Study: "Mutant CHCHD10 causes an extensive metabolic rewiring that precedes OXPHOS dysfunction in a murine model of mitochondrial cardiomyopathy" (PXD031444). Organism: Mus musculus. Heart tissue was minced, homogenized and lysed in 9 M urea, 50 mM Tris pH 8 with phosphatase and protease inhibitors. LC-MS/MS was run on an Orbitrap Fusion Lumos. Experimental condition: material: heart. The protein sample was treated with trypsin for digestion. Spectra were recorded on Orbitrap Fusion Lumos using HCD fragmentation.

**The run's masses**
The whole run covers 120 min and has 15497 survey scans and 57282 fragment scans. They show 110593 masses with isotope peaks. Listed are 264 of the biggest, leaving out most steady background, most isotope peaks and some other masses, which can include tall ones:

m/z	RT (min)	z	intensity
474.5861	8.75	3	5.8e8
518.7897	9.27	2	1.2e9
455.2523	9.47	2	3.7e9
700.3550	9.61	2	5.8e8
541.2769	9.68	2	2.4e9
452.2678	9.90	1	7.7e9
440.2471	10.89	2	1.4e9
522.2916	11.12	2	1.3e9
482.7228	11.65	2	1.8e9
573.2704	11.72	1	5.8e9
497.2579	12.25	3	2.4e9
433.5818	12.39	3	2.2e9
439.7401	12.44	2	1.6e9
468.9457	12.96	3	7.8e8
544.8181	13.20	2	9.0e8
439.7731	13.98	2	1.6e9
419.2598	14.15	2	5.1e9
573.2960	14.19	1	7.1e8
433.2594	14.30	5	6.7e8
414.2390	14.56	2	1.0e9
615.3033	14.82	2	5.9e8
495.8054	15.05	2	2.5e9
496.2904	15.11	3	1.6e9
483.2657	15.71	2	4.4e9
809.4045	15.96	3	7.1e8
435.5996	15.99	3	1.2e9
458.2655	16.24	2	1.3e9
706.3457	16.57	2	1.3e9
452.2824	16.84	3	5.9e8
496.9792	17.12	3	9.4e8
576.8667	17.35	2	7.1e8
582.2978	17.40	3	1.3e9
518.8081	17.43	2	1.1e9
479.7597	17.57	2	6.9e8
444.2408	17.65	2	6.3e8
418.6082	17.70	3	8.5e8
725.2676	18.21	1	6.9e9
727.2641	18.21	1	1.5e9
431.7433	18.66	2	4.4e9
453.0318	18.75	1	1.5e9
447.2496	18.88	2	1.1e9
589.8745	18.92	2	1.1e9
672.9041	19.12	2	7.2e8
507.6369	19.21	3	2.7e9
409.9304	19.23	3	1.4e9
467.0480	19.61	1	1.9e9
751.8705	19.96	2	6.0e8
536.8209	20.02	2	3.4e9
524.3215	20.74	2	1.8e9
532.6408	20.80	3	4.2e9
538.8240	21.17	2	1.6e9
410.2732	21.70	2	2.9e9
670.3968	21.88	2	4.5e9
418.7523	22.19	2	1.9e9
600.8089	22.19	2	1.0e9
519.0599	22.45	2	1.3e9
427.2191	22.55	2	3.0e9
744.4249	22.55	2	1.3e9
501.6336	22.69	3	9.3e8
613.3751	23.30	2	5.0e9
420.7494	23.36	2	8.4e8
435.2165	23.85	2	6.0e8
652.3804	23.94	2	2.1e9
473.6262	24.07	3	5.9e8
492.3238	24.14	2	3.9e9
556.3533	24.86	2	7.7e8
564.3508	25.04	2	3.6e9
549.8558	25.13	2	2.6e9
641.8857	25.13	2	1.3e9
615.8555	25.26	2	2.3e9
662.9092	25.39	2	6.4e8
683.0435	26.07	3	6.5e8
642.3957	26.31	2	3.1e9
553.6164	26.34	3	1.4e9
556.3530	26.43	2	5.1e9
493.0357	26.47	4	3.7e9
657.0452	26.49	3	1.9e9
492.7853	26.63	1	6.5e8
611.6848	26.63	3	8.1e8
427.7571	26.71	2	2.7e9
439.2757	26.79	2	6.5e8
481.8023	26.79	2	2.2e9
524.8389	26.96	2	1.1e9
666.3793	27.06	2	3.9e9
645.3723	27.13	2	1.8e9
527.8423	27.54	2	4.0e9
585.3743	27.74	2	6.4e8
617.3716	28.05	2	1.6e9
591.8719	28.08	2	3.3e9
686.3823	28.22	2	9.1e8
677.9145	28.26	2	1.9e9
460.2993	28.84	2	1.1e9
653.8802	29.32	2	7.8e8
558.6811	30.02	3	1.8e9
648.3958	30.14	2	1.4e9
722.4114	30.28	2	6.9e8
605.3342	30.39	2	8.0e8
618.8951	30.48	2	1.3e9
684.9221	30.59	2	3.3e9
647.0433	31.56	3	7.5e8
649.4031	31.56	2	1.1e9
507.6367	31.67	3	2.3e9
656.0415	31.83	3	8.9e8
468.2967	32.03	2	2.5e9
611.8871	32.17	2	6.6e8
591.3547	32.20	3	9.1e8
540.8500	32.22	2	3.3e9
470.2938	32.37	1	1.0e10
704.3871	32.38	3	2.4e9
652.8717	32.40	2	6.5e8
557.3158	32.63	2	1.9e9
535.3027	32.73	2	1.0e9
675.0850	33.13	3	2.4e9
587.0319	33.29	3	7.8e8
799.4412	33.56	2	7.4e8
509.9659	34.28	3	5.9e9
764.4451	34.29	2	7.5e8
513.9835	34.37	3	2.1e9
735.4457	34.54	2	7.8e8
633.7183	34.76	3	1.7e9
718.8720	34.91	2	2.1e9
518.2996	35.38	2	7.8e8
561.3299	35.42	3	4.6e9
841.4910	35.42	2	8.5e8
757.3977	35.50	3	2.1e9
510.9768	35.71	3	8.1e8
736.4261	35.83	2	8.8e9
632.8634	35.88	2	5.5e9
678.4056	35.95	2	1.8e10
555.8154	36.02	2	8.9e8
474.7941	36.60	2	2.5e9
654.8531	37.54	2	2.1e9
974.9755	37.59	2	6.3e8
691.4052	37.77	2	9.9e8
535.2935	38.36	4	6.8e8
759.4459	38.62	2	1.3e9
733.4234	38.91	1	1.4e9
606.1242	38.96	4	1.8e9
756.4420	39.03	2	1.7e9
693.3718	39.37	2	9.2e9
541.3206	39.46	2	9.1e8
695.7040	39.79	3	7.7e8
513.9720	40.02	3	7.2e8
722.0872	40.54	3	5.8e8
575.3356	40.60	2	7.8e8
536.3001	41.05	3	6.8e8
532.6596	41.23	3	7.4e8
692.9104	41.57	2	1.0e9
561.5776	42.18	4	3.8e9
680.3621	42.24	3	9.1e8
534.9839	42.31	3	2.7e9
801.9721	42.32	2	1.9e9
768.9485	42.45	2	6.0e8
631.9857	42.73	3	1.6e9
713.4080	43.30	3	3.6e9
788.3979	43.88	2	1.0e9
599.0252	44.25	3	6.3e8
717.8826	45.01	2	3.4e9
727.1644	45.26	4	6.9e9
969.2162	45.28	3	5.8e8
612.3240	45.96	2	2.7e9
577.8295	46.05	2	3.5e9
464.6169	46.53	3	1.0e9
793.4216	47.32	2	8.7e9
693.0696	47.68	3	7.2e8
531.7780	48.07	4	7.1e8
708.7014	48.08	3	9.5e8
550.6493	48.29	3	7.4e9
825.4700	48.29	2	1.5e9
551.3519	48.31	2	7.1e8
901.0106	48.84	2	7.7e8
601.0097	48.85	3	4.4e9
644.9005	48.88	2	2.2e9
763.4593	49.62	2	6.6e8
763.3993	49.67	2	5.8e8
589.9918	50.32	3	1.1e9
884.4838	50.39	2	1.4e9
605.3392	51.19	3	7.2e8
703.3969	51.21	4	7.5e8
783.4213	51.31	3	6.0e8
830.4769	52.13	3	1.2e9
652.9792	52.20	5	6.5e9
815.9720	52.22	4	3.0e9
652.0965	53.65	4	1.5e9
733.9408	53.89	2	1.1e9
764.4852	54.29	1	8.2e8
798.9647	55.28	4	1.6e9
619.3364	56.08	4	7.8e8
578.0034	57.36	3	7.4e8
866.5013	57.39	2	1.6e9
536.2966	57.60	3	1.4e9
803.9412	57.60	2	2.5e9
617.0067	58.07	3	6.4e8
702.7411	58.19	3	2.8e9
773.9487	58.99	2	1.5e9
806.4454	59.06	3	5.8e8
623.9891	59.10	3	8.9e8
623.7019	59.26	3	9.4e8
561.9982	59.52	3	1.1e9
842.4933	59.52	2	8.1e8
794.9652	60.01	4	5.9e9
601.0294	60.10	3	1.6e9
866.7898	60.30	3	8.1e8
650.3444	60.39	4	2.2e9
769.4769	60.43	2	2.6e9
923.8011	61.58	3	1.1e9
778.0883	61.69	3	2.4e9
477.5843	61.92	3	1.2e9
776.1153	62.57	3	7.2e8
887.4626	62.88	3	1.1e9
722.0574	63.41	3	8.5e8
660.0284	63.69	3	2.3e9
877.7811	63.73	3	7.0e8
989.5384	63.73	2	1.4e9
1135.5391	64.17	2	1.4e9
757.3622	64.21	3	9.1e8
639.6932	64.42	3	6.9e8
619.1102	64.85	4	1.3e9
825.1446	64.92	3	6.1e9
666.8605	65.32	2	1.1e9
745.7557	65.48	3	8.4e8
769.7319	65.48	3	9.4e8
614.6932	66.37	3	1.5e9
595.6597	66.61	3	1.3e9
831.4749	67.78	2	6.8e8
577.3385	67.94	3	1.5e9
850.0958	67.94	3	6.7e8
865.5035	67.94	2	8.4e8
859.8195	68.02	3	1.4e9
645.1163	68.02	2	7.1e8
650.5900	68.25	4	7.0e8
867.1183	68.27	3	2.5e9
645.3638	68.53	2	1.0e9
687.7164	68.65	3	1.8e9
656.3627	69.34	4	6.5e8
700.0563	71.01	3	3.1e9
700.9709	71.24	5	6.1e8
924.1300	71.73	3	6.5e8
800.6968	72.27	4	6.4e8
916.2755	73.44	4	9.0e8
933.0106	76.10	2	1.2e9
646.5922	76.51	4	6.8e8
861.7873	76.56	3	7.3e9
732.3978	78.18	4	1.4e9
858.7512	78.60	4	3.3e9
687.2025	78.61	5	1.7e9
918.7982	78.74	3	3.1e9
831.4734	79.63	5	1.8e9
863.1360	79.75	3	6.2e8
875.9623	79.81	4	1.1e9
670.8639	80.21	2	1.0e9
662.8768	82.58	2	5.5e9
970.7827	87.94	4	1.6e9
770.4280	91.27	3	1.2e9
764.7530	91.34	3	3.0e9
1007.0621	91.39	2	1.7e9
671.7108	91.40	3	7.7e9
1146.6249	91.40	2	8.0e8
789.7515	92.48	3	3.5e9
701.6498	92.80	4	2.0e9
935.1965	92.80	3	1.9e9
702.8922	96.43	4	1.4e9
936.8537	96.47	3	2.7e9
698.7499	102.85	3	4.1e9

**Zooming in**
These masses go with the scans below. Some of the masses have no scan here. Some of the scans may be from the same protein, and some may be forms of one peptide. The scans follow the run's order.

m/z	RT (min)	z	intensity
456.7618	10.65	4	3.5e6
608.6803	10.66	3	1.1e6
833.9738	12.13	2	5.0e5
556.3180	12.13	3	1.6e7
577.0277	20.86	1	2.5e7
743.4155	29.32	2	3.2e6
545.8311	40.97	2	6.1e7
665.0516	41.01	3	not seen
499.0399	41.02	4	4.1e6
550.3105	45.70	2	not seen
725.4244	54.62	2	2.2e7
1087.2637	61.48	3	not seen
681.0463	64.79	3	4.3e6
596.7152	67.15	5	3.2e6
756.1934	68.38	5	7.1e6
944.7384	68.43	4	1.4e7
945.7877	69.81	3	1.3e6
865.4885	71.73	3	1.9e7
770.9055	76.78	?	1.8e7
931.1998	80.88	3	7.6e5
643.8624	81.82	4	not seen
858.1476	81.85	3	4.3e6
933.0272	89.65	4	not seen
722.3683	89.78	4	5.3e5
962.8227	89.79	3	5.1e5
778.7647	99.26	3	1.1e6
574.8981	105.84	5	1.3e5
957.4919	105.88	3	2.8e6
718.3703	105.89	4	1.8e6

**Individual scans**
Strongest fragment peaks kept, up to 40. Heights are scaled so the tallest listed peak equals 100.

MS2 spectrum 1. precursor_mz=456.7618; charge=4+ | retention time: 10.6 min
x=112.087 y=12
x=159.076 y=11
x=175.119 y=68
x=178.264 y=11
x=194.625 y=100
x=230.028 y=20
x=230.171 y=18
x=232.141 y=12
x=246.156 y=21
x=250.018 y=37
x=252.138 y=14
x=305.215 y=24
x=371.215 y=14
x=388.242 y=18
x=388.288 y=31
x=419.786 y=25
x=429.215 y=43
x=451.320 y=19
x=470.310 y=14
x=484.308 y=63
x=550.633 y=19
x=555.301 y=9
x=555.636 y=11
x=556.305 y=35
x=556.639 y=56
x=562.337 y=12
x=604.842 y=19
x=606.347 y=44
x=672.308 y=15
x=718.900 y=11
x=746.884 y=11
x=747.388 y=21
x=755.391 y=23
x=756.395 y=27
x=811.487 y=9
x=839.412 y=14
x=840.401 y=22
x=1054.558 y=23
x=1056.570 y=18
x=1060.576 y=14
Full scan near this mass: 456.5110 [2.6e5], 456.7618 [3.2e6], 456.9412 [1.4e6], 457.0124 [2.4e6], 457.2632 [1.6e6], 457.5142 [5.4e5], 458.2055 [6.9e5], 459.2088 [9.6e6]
Candidate: [TMTpro]-TK[TMTpro]EPAGEN[Deamidated]GRR
ID confidence: 0.99
From: NADPH--cytochrome P450 reductase (Por, P37040)
Annotation: 112.087 -> immonium R-NH3; 175.119 -> y1; 194.625 -> y3++; 252.138 -> y4++; 305.215 -> intact tag; 371.215 -> y3-NH3; 388.242 -> y3; 419.786 -> b2++; 429.215 -> y8++; 484.308 -> b3++; 672.308 -> y6-NH3; 718.900 -> b8++; 839.412 -> y8-H2O; 840.401 -> y8-NH3

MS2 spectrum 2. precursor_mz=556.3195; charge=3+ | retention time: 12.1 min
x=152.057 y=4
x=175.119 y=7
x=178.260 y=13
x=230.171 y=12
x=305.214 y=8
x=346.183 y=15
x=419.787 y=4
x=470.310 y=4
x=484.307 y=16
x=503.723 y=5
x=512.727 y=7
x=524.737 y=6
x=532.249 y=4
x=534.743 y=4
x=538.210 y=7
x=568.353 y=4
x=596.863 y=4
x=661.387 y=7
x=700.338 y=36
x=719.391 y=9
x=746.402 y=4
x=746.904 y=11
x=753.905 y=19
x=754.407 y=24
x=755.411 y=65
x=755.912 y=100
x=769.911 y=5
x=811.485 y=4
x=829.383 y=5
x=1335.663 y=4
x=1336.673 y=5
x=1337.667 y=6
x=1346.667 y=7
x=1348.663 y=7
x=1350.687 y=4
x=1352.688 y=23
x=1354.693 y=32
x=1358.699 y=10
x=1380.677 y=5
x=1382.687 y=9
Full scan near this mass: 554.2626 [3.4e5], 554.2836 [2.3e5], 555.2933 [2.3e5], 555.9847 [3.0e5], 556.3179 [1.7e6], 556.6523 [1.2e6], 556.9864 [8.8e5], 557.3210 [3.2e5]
Against scan 1, the neutral mass is about 157.08 Da lighter. The peaks in common include that scan's b2++, b3++ and y1.
Candidate: [TMTpro]-TK[TMTpro]EPAGENGR
ID confidence: 0.99
From: NADPH--cytochrome P450 reductase (Por, P37040)
Annotation: 175.119 -> y1; 305.214 -> intact tag; 346.183 -> y3; 419.787 -> b2++; 484.307 -> b3++; 532.249 -> y5; 568.353 -> b5++; 596.863 -> b6++; 661.387 -> b7++; 700.338 -> y7; 829.383 -> y8

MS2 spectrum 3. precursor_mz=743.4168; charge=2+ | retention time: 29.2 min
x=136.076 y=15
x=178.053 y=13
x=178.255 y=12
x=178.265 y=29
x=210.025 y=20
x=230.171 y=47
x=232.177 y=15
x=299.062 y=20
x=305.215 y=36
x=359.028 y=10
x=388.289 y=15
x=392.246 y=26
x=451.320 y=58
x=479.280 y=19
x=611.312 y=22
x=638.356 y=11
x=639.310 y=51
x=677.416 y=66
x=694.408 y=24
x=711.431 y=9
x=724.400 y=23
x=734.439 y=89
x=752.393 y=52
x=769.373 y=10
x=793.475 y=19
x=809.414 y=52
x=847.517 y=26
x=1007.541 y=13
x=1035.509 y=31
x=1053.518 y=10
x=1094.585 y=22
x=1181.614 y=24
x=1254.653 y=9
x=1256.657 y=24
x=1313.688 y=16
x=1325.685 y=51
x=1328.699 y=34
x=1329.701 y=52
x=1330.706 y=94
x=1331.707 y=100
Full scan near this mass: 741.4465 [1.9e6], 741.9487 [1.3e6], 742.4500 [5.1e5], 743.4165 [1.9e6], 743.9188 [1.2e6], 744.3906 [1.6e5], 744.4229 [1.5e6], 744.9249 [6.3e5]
Candidate: [TMTpro]-SSC[Carbamidomethyl]LGPEK[TMTpro]
ID confidence: 0.99
From: Carbonic anhydrase 4 (Ca4, Q64444)
Annotation: 305.215 -> intact tag; 392.246 -> b1; 451.320 -> y1; 479.280 -> b2; 611.312 -> a3; 639.310 -> b3; 677.416 -> y3; 724.400 -> a4; 734.439 -> y4; 752.393 -> b4; 809.414 -> b5; 847.517 -> y5; 1035.509 -> b7; 1094.585 -> y7

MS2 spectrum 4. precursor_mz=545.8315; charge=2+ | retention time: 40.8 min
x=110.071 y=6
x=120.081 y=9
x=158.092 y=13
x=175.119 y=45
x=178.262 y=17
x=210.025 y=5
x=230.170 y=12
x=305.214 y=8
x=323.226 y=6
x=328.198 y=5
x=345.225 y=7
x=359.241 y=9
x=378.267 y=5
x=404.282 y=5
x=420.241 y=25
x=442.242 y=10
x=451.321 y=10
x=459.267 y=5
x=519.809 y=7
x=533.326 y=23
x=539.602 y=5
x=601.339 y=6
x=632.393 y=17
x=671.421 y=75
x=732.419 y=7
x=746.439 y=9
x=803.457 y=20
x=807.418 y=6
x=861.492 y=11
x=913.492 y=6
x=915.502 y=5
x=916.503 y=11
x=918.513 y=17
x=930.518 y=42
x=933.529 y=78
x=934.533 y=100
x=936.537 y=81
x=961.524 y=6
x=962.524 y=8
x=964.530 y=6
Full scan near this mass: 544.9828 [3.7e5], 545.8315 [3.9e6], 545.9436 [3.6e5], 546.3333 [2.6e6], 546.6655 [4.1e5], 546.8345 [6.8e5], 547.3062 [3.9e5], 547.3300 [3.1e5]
Candidate: [TMTpro]-DIVNGLR
ID confidence: 0.99
From: F-actin-capping protein subunit beta (Capzb, P47757)
Annotation: 158.092 -> y1-NH3; 175.119 -> y1; 305.214 -> intact tag; 328.198 -> y3-NH3; 345.225 -> y3; 420.241 -> b1; 442.242 -> y4-NH3; 459.267 -> y4; 533.326 -> b2; 632.393 -> b3; 671.421 -> y6; 746.439 -> b4; 803.457 -> b5

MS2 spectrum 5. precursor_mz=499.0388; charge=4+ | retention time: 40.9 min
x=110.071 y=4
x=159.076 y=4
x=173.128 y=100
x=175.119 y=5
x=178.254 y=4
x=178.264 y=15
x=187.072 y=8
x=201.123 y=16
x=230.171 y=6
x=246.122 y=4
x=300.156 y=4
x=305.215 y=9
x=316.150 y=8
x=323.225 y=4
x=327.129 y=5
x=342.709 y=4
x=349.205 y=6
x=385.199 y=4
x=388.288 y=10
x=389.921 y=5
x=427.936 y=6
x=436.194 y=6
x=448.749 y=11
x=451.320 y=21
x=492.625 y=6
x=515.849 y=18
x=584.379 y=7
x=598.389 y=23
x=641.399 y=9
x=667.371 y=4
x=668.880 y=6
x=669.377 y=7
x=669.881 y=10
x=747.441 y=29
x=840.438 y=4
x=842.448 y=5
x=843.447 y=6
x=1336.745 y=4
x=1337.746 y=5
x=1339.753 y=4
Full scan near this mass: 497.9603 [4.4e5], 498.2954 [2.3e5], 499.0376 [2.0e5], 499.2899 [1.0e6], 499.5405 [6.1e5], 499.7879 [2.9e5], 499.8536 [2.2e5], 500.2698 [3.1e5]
Candidate: SLDAIPDNHK[TMTpro]FK[TMTpro]
ID confidence: 0.99
From: F-actin-capping protein subunit beta (Capzb, P47757)
Annotation: 110.071 -> immonium H; 159.076 -> DA-CO internal; 173.128 -> a2; 187.072 -> DA internal; 201.123 -> b2; 300.156 -> LDA internal; 305.215 -> intact tag; 316.150 -> b3; 327.129 -> PDN internal; 389.921 -> y4+++; 427.936 -> y5+++; 451.320 -> y1; 515.849 -> y3++; 584.379 -> y4++; 598.389 -> y2; 641.399 -> y5++; 747.441 -> y7++

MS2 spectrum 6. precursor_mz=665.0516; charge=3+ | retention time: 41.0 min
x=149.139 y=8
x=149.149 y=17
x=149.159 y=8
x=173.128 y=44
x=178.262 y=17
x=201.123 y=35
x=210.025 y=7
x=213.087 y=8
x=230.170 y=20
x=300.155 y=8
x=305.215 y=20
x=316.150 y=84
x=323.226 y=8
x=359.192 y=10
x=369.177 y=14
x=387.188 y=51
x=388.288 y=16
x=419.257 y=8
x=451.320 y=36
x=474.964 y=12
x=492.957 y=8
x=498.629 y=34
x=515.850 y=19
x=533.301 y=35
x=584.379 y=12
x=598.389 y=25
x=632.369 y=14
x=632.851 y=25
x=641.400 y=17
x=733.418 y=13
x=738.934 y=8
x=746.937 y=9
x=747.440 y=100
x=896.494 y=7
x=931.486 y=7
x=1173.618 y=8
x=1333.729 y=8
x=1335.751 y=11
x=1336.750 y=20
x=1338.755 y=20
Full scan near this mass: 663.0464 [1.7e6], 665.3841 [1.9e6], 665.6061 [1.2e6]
The same neutral mass as scan 5, at another charge and at about the same time. The peaks in common include scan 5's b2, b3, y1, y2, y3++, y4++, y5++ and y7++.
Candidate: SLDAIPDNHK[TMTpro]FK[TMTpro]
ID confidence: 0.99
From: F-actin-capping protein subunit beta (Capzb, P47757)
Annotation: 173.128 -> a2; 201.123 -> b2; 213.087 -> PD internal; 300.155 -> LDA internal; 305.215 -> intact tag; 316.150 -> b3; 359.192 -> a4; 369.177 -> b4-H2O; 387.188 -> b4; 451.320 -> y1; 515.850 -> y3++; 584.379 -> y4++; 598.389 -> y2; 641.400 -> y5++; 738.934 -> y7-NH3++; 747.440 -> y7++; 896.494 -> PDNHK[TMTpro] internal

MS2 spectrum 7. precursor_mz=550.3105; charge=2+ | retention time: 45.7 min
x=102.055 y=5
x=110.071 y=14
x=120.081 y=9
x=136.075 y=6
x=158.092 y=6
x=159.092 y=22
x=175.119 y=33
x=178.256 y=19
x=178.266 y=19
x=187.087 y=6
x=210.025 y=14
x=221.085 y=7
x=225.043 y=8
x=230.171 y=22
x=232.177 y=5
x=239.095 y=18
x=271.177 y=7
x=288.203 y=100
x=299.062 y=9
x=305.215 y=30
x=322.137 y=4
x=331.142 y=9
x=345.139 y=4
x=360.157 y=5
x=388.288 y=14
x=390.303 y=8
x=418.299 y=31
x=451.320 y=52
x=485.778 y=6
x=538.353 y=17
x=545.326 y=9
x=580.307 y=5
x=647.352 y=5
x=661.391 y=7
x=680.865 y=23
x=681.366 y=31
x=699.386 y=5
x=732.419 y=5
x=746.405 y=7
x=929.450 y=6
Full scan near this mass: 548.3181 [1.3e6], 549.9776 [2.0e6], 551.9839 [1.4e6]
Candidate: no reliable match

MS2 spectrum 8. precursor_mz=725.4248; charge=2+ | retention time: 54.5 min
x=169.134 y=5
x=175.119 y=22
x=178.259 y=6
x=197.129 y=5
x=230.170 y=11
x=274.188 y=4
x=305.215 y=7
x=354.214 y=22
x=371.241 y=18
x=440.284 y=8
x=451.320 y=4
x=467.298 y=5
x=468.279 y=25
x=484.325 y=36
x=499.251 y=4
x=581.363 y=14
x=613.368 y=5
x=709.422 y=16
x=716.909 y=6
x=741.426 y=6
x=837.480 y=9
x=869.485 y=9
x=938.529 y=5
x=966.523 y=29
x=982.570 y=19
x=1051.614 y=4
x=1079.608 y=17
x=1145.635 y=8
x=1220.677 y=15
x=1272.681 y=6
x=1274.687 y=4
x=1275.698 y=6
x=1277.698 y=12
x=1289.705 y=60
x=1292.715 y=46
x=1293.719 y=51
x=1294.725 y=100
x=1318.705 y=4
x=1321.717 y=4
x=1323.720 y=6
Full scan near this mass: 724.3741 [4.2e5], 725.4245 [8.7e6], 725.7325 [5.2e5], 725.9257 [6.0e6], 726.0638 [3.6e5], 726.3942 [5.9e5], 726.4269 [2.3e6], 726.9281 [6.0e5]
Candidate: [TMTpro]-YLQQELPVR
ID confidence: 0.99
From: Branched-chain alpha-ketoacid dehydrogenase kinase (Bckdk, O55028)
Annotation: 169.134 -> PV-CO internal; 175.119 -> y1; 197.129 -> PV internal; 274.188 -> y2; 305.215 -> intact tag; 354.214 -> y3-NH3; 371.241 -> y3; 440.284 -> a1; 467.298 -> y4-NH3; 468.279 -> b1; 484.325 -> y4; 499.251 -> LQQE internal; 581.363 -> b2; 613.368 -> y5; 709.422 -> b3; 716.909 -> p-NH3++; 741.426 -> y6; 837.480 -> b4; 869.485 -> y7; 938.529 -> a5; 966.523 -> b5; 982.570 -> y8; 1051.614 -> a6; 1079.608 -> b6

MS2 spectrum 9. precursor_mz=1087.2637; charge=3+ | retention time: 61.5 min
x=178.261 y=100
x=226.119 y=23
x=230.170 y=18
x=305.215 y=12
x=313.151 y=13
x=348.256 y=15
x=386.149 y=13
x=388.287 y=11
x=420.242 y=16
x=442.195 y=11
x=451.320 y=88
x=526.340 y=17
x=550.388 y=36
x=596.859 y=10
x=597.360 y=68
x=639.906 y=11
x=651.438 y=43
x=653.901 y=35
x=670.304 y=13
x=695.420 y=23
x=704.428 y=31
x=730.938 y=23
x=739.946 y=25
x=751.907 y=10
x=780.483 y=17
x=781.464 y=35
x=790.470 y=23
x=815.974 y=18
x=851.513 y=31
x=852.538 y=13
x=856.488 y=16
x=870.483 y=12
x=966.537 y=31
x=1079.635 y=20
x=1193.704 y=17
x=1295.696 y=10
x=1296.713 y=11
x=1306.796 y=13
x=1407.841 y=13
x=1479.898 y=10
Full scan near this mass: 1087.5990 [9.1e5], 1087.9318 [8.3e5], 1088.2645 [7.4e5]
Candidate: [TMTpro]-DK[TMTpro]GGINLTATC[Carbamidomethyl]PQSELDAETVK[TMTpro]
ID confidence: 0.99
From: Developmentally-regulated GTP-binding protein 1 (Drg1, P32233)
Annotation: 226.119 -> PQ internal; 305.215 -> intact tag; 313.151 -> PQS internal; 386.149 -> C[Carbamidomethyl]PQ internal; 420.242 -> b1; 442.195 -> PQSE internal; 451.320 -> y1; 550.388 -> y2; 597.360 -> b6++; 651.438 -> y3; 653.901 -> b7++; 670.304 -> PQSELD internal; 695.420 -> b8-H2O++; 704.428 -> b8++; 730.938 -> b9-H2O++; 739.946 -> b9++; 751.907 -> y11-H2O++; 780.483 -> y4; 781.464 -> b10-H2O++; 790.470 -> b10++; 851.513 -> y5; 852.538 -> b2; 870.483 -> b11++; 966.537 -> y6; 1079.635 -> y7; 1193.704 -> b6; 1295.696 -> y9; 1306.796 -> b7; 1407.841 -> b8

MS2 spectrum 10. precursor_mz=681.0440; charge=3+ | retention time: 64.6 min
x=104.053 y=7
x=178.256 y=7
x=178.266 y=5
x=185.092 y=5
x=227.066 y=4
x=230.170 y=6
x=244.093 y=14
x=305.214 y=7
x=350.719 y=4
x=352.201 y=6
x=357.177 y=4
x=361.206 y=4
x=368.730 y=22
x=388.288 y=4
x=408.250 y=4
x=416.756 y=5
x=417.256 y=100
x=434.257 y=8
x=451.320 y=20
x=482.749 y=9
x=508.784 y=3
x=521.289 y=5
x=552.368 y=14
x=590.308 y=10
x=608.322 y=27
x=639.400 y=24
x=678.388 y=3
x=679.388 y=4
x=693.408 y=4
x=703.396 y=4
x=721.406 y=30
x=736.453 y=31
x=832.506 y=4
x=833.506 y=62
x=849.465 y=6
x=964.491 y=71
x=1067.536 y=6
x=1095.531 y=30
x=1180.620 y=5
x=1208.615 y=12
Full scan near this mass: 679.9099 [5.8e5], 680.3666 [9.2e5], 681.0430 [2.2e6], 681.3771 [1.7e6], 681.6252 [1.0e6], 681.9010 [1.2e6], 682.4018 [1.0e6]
Candidate: [TMTpro]-ESSLQDMLPPSTK[TMTpro]
ID confidence: 0.99
From: Carbonic anhydrase 4 (Ca4, Q64444)
Annotation: 104.053 -> immonium M; 185.092 -> PS internal; 244.093 -> QD internal; 305.214 -> intact tag; 357.177 -> LQD internal; 368.730 -> y4++; 408.250 -> y5-H2O++; 417.256 -> y5++; 434.257 -> b1; 451.320 -> y1; 521.289 -> b2; 552.368 -> y2; 590.308 -> b3-H2O; 608.322 -> b3; 639.400 -> y3; 693.408 -> a4; 703.396 -> b4-H2O; 721.406 -> b4; 736.453 -> y4; 833.506 -> y5; 849.465 -> b5; 964.491 -> b6; 1067.536 -> a7; 1095.531 -> b7; 1180.620 -> a8; 1208.615 -> b8

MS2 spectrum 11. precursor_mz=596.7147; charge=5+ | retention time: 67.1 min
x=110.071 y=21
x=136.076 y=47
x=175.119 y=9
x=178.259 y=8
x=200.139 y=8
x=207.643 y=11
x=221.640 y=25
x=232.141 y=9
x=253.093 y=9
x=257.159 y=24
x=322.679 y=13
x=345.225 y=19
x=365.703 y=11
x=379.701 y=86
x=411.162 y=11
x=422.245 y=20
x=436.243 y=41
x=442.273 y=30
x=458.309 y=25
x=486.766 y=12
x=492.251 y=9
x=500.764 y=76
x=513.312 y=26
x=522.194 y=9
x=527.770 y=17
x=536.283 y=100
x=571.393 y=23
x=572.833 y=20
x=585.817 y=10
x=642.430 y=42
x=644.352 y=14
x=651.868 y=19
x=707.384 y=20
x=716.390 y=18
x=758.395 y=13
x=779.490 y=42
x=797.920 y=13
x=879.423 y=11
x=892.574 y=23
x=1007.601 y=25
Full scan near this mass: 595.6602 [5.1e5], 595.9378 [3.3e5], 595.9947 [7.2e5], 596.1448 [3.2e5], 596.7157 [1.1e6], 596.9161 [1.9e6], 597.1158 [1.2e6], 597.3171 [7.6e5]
Candidate: [TMTpro]-HAMNLEAVNTYEGTHDIHALILGR
ID confidence: 0.99
From: Glutaryl-CoA dehydrogenase, mitochondrial (Gcdh, Q60759)
Annotation: 110.071 -> immonium H; 136.076 -> immonium Y; 175.119 -> y1; 221.640 -> b1++; 232.141 -> y2; 253.093 -> HD internal; 257.159 -> b2++; 322.679 -> b3++; 345.225 -> y3; 379.701 -> b4++; 411.162 -> GTHD internal; 436.243 -> b5++; 442.273 -> b1; 458.309 -> y4; 492.251 -> b6-NH3++; 500.764 -> b6++; 513.312 -> b2; 527.770 -> b7-NH3++; 536.283 -> b7++; 571.393 -> y5; 572.833 -> y10++; 585.817 -> b8++; 642.430 -> y6; 644.352 -> b3; 651.868 -> y12++; 707.384 -> y13-H2O++; 716.390 -> y13++; 758.395 -> b4; 779.490 -> y7; 797.920 -> y14++; 892.574 -> y8; 1007.601 -> y9

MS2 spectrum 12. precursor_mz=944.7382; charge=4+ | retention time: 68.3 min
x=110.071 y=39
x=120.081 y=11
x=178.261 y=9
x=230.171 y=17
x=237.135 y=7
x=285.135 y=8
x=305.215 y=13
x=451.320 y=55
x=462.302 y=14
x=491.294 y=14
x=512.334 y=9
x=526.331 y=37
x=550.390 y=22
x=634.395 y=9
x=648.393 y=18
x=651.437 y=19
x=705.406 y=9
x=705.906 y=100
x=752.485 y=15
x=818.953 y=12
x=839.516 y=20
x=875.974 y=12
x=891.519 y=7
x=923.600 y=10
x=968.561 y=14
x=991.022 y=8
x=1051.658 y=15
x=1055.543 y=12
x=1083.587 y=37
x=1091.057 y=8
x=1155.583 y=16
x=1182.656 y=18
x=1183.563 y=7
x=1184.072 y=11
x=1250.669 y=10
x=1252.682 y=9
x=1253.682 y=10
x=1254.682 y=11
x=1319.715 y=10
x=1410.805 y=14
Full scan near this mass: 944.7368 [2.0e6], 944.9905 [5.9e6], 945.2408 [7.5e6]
Candidate: [TMTpro]-WK[TMTpro]QPFDPENTEEAEFHVDESTTVK[TMTpro]
ID confidence: 0.99
From: Alpha-1-antitrypsin 1-4 (Serpina1d, Q00897)
Annotation: 110.071 -> immonium H; 120.081 -> immonium F; 237.135 -> HV internal; 285.135 -> FH internal; 305.215 -> intact tag; 451.320 -> y1; 462.302 -> b2++; 491.294 -> b1; 526.331 -> b3++; 550.390 -> y2; 648.393 -> b5++; 651.437 -> y3; 705.906 -> b6++; 752.485 -> y4; 818.953 -> b8++; 839.516 -> y5; 875.974 -> b9++; 923.600 -> b2; 968.561 -> y6; 991.022 -> b11++; 1051.658 -> b3; 1055.543 -> b12++; 1083.587 -> y7; 1091.057 -> b13++; 1155.583 -> b14++; 1182.656 -> y8; 1183.563 -> y18++; 1184.072 -> y18++ isotope; 1319.715 -> y9; 1410.805 -> b6

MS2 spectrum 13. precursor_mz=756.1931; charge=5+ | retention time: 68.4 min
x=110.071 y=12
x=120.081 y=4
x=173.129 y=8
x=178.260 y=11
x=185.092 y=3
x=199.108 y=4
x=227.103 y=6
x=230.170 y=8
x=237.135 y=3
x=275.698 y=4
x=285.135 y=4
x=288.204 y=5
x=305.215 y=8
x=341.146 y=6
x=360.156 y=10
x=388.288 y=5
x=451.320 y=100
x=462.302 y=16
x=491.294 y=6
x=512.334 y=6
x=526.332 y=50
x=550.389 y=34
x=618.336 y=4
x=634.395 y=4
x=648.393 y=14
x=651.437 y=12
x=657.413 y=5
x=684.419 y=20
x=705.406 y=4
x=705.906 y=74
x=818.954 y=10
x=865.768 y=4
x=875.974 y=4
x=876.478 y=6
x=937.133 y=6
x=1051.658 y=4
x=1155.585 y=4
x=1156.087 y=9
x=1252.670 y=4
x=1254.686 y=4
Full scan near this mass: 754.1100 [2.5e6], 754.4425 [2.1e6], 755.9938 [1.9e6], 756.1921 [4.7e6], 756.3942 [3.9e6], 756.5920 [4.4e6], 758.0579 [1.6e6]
Candidate: [TMTpro]-WK[TMTpro]QPFDPENTEEAEFHVDESTTVK[TMTpro] isolated at M+1
ID confidence: 0.90
From: Alpha-1-antitrypsin 1-4 (Serpina1d, Q00897)
Annotation: 110.071 -> immonium H; 120.081 -> immonium F; 199.108 -> PE-CO internal; 227.103 -> PE internal; 237.135 -> HV internal; 275.698 -> y2++; 285.135 -> FH internal; 305.215 -> intact tag; 341.146 -> PEN internal; 360.156 -> PFD internal; 451.320 -> y1; 462.302 -> b2++; 491.294 -> b1; 526.332 -> b3++; 550.389 -> y2; 648.393 -> b5++; 651.437 -> y3; 705.906 -> b6++; 818.954 -> b8++; 875.974 -> b9++; 876.478 -> b9++ isotope; 1051.658 -> b3; 1155.585 -> b14++; 1156.087 -> b14++ isotope

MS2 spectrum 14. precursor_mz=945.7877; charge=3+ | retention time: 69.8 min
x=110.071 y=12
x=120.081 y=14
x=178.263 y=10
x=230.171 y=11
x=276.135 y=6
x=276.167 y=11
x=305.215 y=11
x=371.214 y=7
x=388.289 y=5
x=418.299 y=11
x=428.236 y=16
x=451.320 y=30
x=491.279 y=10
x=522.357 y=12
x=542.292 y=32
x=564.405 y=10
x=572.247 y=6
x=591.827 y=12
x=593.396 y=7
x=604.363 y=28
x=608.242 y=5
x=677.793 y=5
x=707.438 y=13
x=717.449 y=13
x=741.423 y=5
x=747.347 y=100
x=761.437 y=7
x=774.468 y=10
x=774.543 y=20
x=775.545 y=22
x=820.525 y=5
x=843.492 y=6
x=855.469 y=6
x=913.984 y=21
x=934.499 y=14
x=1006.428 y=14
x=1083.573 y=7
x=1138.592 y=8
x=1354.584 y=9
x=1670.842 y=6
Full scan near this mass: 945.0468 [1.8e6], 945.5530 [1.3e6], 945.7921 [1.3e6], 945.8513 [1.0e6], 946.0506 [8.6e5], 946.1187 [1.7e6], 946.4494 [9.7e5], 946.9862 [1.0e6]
Candidate: [TMTpro]-GELLGC[Carbamidomethyl]FGLTEPNHGSDPGGMETR
ID confidence: 0.90
From: Glutaryl-CoA dehydrogenase, mitochondrial (Gcdh, Q60759)
Annotation: 110.071 -> immonium H; 120.081 -> immonium F; 276.167 -> y2; 305.215 -> intact tag; 491.279 -> b2; 572.247 -> y11++; 604.363 -> b3; 608.242 -> PNHGSD internal; 677.793 -> y13++; 717.449 -> b4; 747.347 -> y7; 774.468 -> b5; 934.499 -> b6; 1006.428 -> y10; 1138.592 -> b8; 1354.584 -> y13

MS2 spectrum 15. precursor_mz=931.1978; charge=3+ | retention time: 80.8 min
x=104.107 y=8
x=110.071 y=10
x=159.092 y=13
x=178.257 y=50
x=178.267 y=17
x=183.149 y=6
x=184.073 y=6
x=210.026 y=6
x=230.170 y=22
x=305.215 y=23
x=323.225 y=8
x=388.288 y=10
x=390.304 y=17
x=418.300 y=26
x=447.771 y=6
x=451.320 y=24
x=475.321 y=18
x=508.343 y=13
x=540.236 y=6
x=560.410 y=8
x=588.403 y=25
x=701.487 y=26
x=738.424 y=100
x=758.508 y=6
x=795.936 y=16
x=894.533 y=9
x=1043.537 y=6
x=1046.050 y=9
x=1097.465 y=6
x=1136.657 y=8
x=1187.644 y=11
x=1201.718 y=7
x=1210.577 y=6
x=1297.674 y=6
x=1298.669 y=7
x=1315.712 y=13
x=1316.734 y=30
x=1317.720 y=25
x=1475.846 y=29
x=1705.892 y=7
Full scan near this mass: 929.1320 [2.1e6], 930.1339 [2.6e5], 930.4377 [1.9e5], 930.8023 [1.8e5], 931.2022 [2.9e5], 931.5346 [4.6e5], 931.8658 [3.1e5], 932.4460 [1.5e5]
Candidate: [TMTpro]-IGIIGGTGLDDPEILEGRTEK[TMTpro]
ID confidence: 0.99
From: S-methyl-5'-thioadenosine phosphorylase (Mtap, Q9CQ65)
Annotation: 305.215 -> intact tag; 390.304 -> a1; 418.300 -> b1; 447.771 -> y5++; 451.320 -> y1; 475.321 -> b2; 560.410 -> a3; 588.403 -> b3; 701.487 -> b4; 738.424 -> y10++; 758.508 -> b5; 795.936 -> y11++; 894.533 -> y5; 1046.050 -> y17++; 1136.657 -> y7; 1187.644 -> y20++; 1201.718 -> b10; 1316.734 -> b11; 1475.846 -> y10; 1705.892 -> y12

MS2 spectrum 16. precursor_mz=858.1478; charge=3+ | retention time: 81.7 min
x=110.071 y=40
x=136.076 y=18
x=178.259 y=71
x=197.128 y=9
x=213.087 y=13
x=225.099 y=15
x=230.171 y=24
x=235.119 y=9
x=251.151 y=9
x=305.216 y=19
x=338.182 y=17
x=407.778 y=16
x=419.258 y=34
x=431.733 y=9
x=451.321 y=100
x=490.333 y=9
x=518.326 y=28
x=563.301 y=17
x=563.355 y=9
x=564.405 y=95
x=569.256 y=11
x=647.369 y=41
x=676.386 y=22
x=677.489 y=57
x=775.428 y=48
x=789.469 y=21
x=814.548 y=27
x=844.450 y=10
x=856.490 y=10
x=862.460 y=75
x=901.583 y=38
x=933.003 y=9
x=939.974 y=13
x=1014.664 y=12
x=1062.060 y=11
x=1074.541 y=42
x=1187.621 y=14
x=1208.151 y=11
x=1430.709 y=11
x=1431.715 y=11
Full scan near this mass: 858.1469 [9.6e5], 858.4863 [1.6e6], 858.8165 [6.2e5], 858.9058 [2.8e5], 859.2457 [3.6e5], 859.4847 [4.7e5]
Candidate: [TMTpro]-NVEQSPDLQDQLSHLLK[TMTpro]
ID confidence: 0.99
From: BLOC-1-related complex subunit 7 (Borcs7, Q9CRC6)
Annotation: 110.071 -> immonium H; 213.087 -> PD internal; 225.099 -> SH internal; 251.151 -> HL internal; 305.216 -> intact tag; 338.182 -> LSH internal; 407.778 -> y4++; 419.258 -> b1; 451.321 -> y1; 490.333 -> a2; 518.326 -> b2; 563.355 -> y7-NH3++; 564.405 -> y2; 569.256 -> PDLQD internal; 647.369 -> b3; 677.489 -> y3; 775.428 -> b4; 814.548 -> y4; 844.450 -> b5-H2O; 862.460 -> b5; 901.583 -> y5; 1014.664 -> y6; 1074.541 -> b7; 1187.621 -> b8; 1430.709 -> b10; 1431.715 -> b10 isotope

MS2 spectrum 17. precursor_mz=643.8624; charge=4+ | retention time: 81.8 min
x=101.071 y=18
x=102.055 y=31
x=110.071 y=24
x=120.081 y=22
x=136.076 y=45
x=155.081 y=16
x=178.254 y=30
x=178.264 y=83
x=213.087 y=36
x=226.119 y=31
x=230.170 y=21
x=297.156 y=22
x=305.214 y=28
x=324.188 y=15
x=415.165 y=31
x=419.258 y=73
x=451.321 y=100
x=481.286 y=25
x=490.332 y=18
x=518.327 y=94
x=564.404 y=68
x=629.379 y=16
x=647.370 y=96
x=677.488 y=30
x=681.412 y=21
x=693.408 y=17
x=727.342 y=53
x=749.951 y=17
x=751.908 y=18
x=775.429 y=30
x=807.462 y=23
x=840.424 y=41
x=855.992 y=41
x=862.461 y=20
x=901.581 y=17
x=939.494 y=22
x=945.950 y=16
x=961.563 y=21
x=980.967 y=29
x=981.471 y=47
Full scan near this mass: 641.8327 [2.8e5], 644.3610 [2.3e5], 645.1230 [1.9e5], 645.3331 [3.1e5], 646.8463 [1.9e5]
Same neutral mass as scan 16, in a different charge state and at about the same time. The peaks in common include that scan's b2, b3, b4, b5, y1, y2, y3 and y5.
Candidate: [TMTpro]-NVEQSPDLQDQLSHLLK[TMTpro]
ID confidence: 0.99
From: BLOC-1-related complex subunit 7 (Borcs7, Q9CRC6)
Annotation: 101.071 -> immonium Q; 102.055 -> immonium E; 110.071 -> immonium H; 213.087 -> PD internal; 305.214 -> intact tag; 419.258 -> b1; 451.321 -> y1; 490.332 -> a2; 518.327 -> b2; 564.404 -> y2; 629.379 -> y8++; 647.370 -> b3; 677.488 -> y3; 693.408 -> y9++; 749.951 -> y10++; 775.429 -> b4; 807.462 -> y11++; 855.992 -> y12++; 862.461 -> b5; 901.581 -> y5

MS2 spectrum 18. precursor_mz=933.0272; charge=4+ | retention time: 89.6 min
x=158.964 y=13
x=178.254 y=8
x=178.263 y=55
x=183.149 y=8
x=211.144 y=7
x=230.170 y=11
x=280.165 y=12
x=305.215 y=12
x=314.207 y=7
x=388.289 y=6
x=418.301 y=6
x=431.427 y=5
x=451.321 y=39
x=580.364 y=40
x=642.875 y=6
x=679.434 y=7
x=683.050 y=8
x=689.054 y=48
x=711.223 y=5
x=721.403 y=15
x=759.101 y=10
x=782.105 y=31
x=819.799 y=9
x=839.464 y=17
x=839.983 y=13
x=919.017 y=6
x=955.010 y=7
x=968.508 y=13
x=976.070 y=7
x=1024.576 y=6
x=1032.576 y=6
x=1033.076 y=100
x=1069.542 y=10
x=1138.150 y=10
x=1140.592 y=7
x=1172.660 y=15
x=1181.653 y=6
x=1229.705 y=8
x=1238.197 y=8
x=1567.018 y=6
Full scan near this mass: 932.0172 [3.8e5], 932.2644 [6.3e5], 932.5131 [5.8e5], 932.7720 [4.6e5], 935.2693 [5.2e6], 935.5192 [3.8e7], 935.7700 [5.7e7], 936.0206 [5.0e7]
Candidate: [TMTpro]-K[TMTpro]AIEREDVETGLDPLSLLATEC[Carbamidomethyl]VEK[TMTpro] isolated at M+1
ID confidence: 0.99
From: DENN domain-containing protein 4C (Dennd4c, A6H8H2)
Annotation: 183.149 -> PL-CO internal; 211.144 -> PL internal; 305.215 -> intact tag; 314.207 -> LSL internal; 451.321 -> y1; 580.364 -> y2; 679.434 -> y3; 689.054 -> b13+++; 721.403 -> b14+++; 759.101 -> b15+++; 839.464 -> y4; 839.983 -> b9++; 919.017 -> b11++; 968.508 -> y5; 1024.576 -> b13-NH3++; 1033.076 -> b13++; 1069.542 -> y6; 1138.150 -> b15++; 1140.592 -> y7; 1172.660 -> b16-H2O++; 1181.653 -> b16++; 1229.705 -> b17-NH3++; 1238.197 -> b17++

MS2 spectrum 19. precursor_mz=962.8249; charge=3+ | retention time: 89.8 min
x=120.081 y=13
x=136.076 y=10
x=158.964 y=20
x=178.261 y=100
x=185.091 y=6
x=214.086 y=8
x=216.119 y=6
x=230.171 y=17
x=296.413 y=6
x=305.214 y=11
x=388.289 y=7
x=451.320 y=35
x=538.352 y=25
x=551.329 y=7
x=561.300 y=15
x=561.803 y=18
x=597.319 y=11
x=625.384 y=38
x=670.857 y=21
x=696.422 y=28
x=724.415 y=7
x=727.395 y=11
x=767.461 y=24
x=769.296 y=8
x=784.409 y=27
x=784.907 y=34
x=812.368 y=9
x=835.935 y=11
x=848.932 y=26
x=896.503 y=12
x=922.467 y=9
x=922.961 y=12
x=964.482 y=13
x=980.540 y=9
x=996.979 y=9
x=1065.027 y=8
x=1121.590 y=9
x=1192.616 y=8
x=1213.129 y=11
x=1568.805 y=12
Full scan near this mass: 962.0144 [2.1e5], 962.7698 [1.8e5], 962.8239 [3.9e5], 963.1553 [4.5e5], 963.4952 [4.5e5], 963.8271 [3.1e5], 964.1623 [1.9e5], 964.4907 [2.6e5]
Candidate: [TMTpro]-VRGPEYDAFLDEFM[Oxidation]EAASSK[TMTpro]
ID confidence: 0.99
From: NADP-dependent malic enzyme (Me1, P06801)
Annotation: 120.081 -> immonium F; 136.076 -> immonium Y; 305.214 -> intact tag; 451.320 -> y1; 538.352 -> y2; 561.300 -> b7++; 561.803 -> b7++ isotope; 625.384 -> y3; 696.422 -> y4; 767.461 -> y5; 784.409 -> b11++; 784.907 -> b11++ isotope; 848.932 -> b12++; 896.503 -> y6; 922.467 -> b13++; 922.961 -> b13++ isotope; 1121.590 -> b7

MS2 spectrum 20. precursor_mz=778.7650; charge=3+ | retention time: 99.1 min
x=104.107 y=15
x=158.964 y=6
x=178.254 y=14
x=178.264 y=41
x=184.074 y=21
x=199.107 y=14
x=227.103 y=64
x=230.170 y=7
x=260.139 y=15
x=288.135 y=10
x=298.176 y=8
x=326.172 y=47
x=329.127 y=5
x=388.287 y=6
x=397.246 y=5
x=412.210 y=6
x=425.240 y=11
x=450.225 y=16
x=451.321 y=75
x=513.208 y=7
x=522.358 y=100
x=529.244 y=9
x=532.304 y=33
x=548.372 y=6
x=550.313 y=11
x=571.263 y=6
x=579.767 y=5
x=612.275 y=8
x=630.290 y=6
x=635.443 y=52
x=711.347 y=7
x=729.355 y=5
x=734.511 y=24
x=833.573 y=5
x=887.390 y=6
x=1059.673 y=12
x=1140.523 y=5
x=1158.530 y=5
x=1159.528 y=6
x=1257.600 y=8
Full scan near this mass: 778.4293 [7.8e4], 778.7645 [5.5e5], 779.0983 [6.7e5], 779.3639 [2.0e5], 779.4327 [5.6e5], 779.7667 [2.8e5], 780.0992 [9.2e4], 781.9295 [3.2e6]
Candidate: TWGADVVNMTTVPEVVLAK[TMTpro]
ID confidence: 0.99
From: S-methyl-5'-thioadenosine phosphorylase (Mtap, Q9CQ65)
Annotation: 199.107 -> PE-CO internal; 227.103 -> PE internal; 260.139 -> a2; 288.135 -> b2; 298.176 -> TVP internal; 326.172 -> VPE internal; 425.240 -> VPEV internal; 451.321 -> y1; 513.208 -> b5-H2O; 522.358 -> y2; 612.275 -> b6-H2O; 630.290 -> b6; 635.443 -> y3; 711.347 -> b7-H2O; 729.355 -> b7; 734.511 -> y4; 833.573 -> y5; 1059.673 -> y7; 1158.530 -> b11-H2O; 1159.528 -> b11-H2O isotope; 1257.600 -> b12-H2O

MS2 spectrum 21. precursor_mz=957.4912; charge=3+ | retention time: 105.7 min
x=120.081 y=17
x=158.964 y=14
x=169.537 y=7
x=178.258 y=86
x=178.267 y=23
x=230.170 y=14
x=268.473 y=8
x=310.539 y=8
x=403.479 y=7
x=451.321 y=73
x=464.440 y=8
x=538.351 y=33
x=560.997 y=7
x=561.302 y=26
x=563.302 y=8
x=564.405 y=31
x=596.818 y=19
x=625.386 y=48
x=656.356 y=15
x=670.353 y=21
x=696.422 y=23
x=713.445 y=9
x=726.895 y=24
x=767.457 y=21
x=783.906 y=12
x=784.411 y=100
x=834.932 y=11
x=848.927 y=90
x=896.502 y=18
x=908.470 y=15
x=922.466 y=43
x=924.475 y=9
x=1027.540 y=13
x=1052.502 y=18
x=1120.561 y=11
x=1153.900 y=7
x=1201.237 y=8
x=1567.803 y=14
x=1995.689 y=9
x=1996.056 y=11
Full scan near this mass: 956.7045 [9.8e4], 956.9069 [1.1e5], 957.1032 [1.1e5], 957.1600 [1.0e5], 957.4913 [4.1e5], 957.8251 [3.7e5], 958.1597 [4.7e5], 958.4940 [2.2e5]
Relative to scan 19, the neutral mass is about 16.00 Da lighter. Recurring here: scan 19's b12++, b13++, y1, y2, y3, y4, y5 and y6.
Candidate: [TMTpro]-VRGPEYDAFLDEFMEAASSK[TMTpro]
ID confidence: 0.99
From: NADP-dependent malic enzyme (Me1, P06801)
Annotation: 120.081 -> immonium F; 451.321 -> y1; 538.351 -> y2; 561.302 -> b7++; 596.818 -> b8++; 625.386 -> y3; 670.353 -> b9++; 696.422 -> y4; 726.895 -> b10++; 767.457 -> y5; 784.411 -> b11++; 848.927 -> b12++; 896.502 -> y6; 922.466 -> b13++; 1027.540 -> y7; 1052.502 -> b15++; 1567.803 -> b11

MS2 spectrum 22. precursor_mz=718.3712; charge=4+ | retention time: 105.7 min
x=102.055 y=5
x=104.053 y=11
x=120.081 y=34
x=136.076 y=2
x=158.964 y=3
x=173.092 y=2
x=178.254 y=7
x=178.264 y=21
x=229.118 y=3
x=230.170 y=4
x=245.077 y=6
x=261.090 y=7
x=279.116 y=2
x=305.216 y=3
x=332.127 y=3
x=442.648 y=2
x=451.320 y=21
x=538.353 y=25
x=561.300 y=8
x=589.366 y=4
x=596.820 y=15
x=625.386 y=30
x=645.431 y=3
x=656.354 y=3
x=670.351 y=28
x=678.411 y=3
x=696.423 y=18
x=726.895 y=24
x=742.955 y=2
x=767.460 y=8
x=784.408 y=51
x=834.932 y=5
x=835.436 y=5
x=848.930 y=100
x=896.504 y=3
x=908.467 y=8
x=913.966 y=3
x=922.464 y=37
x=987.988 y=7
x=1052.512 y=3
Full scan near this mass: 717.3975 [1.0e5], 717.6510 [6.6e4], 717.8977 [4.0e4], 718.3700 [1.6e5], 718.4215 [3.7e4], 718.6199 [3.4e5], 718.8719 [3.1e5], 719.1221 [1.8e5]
Same neutral mass as scan 21, in a different charge state and at about the same time. Recurring here: scan 21's b13++, b15++, y1, y2, y3, y4, y5 and y6.
Candidate: [TMTpro]-VRGPEYDAFLDEFMEAASSK[TMTpro]
ID confidence: 0.99
From: NADP-dependent malic enzyme (Me1, P06801)
Annotation: 102.055 -> immonium E; 104.053 -> immonium M; 120.081 -> immonium F; 136.076 -> immonium Y; 229.118 -> LD internal; 245.077 -> DE internal; 261.090 -> ME internal; 279.116 -> FM internal; 305.216 -> intact tag; 332.127 -> MEA internal; 451.320 -> y1; 538.353 -> y2; 561.300 -> b7++; 596.820 -> b8++; 625.386 -> y3; 670.351 -> b9++; 678.411 -> y4-H2O; 696.423 -> y4; 726.895 -> b10++; 767.460 -> y5; 784.408 -> b11++; 848.930 -> b12++; 896.504 -> y6; 922.464 -> b13++; 987.988 -> b14++; 1052.512 -> b15++

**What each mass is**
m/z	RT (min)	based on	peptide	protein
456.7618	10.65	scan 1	[TMTpro]-TK[TMTpro]EPAGEN[Deamidated]GRR	Por
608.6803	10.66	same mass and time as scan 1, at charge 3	[TMTpro]-TK[TMTpro]EPAGEN[Deamidated]GRR	Por
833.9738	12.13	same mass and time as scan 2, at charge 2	[TMTpro]-TK[TMTpro]EPAGENGR	Por
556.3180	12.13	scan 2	[TMTpro]-TK[TMTpro]EPAGENGR	Por
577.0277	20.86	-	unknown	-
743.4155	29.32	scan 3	[TMTpro]-SSC[Carbamidomethyl]LGPEK[TMTpro]	Ca4
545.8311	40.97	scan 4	[TMTpro]-DIVNGLR	Capzb
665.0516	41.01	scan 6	SLDAIPDNHK[TMTpro]FK[TMTpro]	Capzb
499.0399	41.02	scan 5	SLDAIPDNHK[TMTpro]FK[TMTpro]	Capzb
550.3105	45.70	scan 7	unknown	-
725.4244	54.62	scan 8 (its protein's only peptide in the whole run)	[TMTpro]-YLQQELPVR	Bckdk (rests on one peptide)
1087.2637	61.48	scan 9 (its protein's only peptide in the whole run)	[TMTpro]-DK[TMTpro]GGINLTATC[Carbamidomethyl]PQSELDAETVK[TMTpro]	Drg1 (rests on one peptide)
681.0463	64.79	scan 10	[TMTpro]-ESSLQDMLPPSTK[TMTpro]	Ca4
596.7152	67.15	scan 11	[TMTpro]-HAMNLEAVNTYEGTHDIHALILGR	Gcdh
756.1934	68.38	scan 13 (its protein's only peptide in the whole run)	[TMTpro]-WK[TMTpro]QPFDPENTEEAEFHVDESTTVK[TMTpro] isolated at M+1	Serpina1d (rests on one peptide)
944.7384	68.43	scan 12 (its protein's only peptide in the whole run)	[TMTpro]-WK[TMTpro]QPFDPENTEEAEFHVDESTTVK[TMTpro]	Serpina1d (rests on one peptide)
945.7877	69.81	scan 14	[TMTpro]-GELLGC[Carbamidomethyl]FGLTEPNHGSDPGGMETR	Gcdh
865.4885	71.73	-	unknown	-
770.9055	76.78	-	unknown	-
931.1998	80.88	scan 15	[TMTpro]-IGIIGGTGLDDPEILEGRTEK[TMTpro]	Mtap
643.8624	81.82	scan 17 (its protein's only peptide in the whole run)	[TMTpro]-NVEQSPDLQDQLSHLLK[TMTpro]	Borcs7 (rests on one peptide)
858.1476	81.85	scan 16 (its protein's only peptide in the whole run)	[TMTpro]-NVEQSPDLQDQLSHLLK[TMTpro]	Borcs7 (rests on one peptide)
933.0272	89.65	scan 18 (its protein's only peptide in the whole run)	[TMTpro]-K[TMTpro]AIEREDVETGLDPLSLLATEC[Carbamidomethyl]VEK[TMTpro] isolated at M+1	Dennd4c (rests on one peptide)
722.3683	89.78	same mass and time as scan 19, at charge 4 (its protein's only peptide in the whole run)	[TMTpro]-VRGPEYDAFLDEFM[Oxidation]EAASSK[TMTpro]	Me1 (rests on one peptide)
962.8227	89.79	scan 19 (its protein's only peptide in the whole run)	[TMTpro]-VRGPEYDAFLDEFM[Oxidation]EAASSK[TMTpro]	Me1 (rests on one peptide)
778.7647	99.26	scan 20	TWGADVVNMTTVPEVVLAK[TMTpro]	Mtap
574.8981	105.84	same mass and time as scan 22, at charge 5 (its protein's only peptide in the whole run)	[TMTpro]-VRGPEYDAFLDEFMEAASSK[TMTpro]	Me1 (rests on one peptide)
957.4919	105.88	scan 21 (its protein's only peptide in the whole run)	[TMTpro]-VRGPEYDAFLDEFMEAASSK[TMTpro]	Me1 (rests on one peptide)
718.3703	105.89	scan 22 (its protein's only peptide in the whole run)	[TMTpro]-VRGPEYDAFLDEFMEAASSK[TMTpro]	Me1 (rests on one peptide)

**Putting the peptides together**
- Scans 1 and 2: 2 peptides of NADPH--cytochrome P450 reductase (Por, P37040). These scans cover residues 496-506 of its 678 residues.
- Scans 3 and 10: 2 peptides of Carbonic anhydrase 4 (Ca4, Q64444). These scans cover residues 33-40 and 194-206 of its 305 residues.
- Scans 4, 5 and 6: 2 peptides of F-actin-capping protein subunit beta (Capzb, P47757). These scans cover residues 238-256 of its 277 residues.
- Scans 11 and 14: 2 peptides of Glutaryl-CoA dehydrogenase, mitochondrial (Gcdh, Q60759). These scans cover residues 171-194 and 403-426 of its 438 residues.
- Scans 15 and 20: 2 peptides of S-methyl-5'-thioadenosine phosphorylase (Mtap, Q9CQ65). These scans cover residues 12-32 and 188-206 of its 283 residues.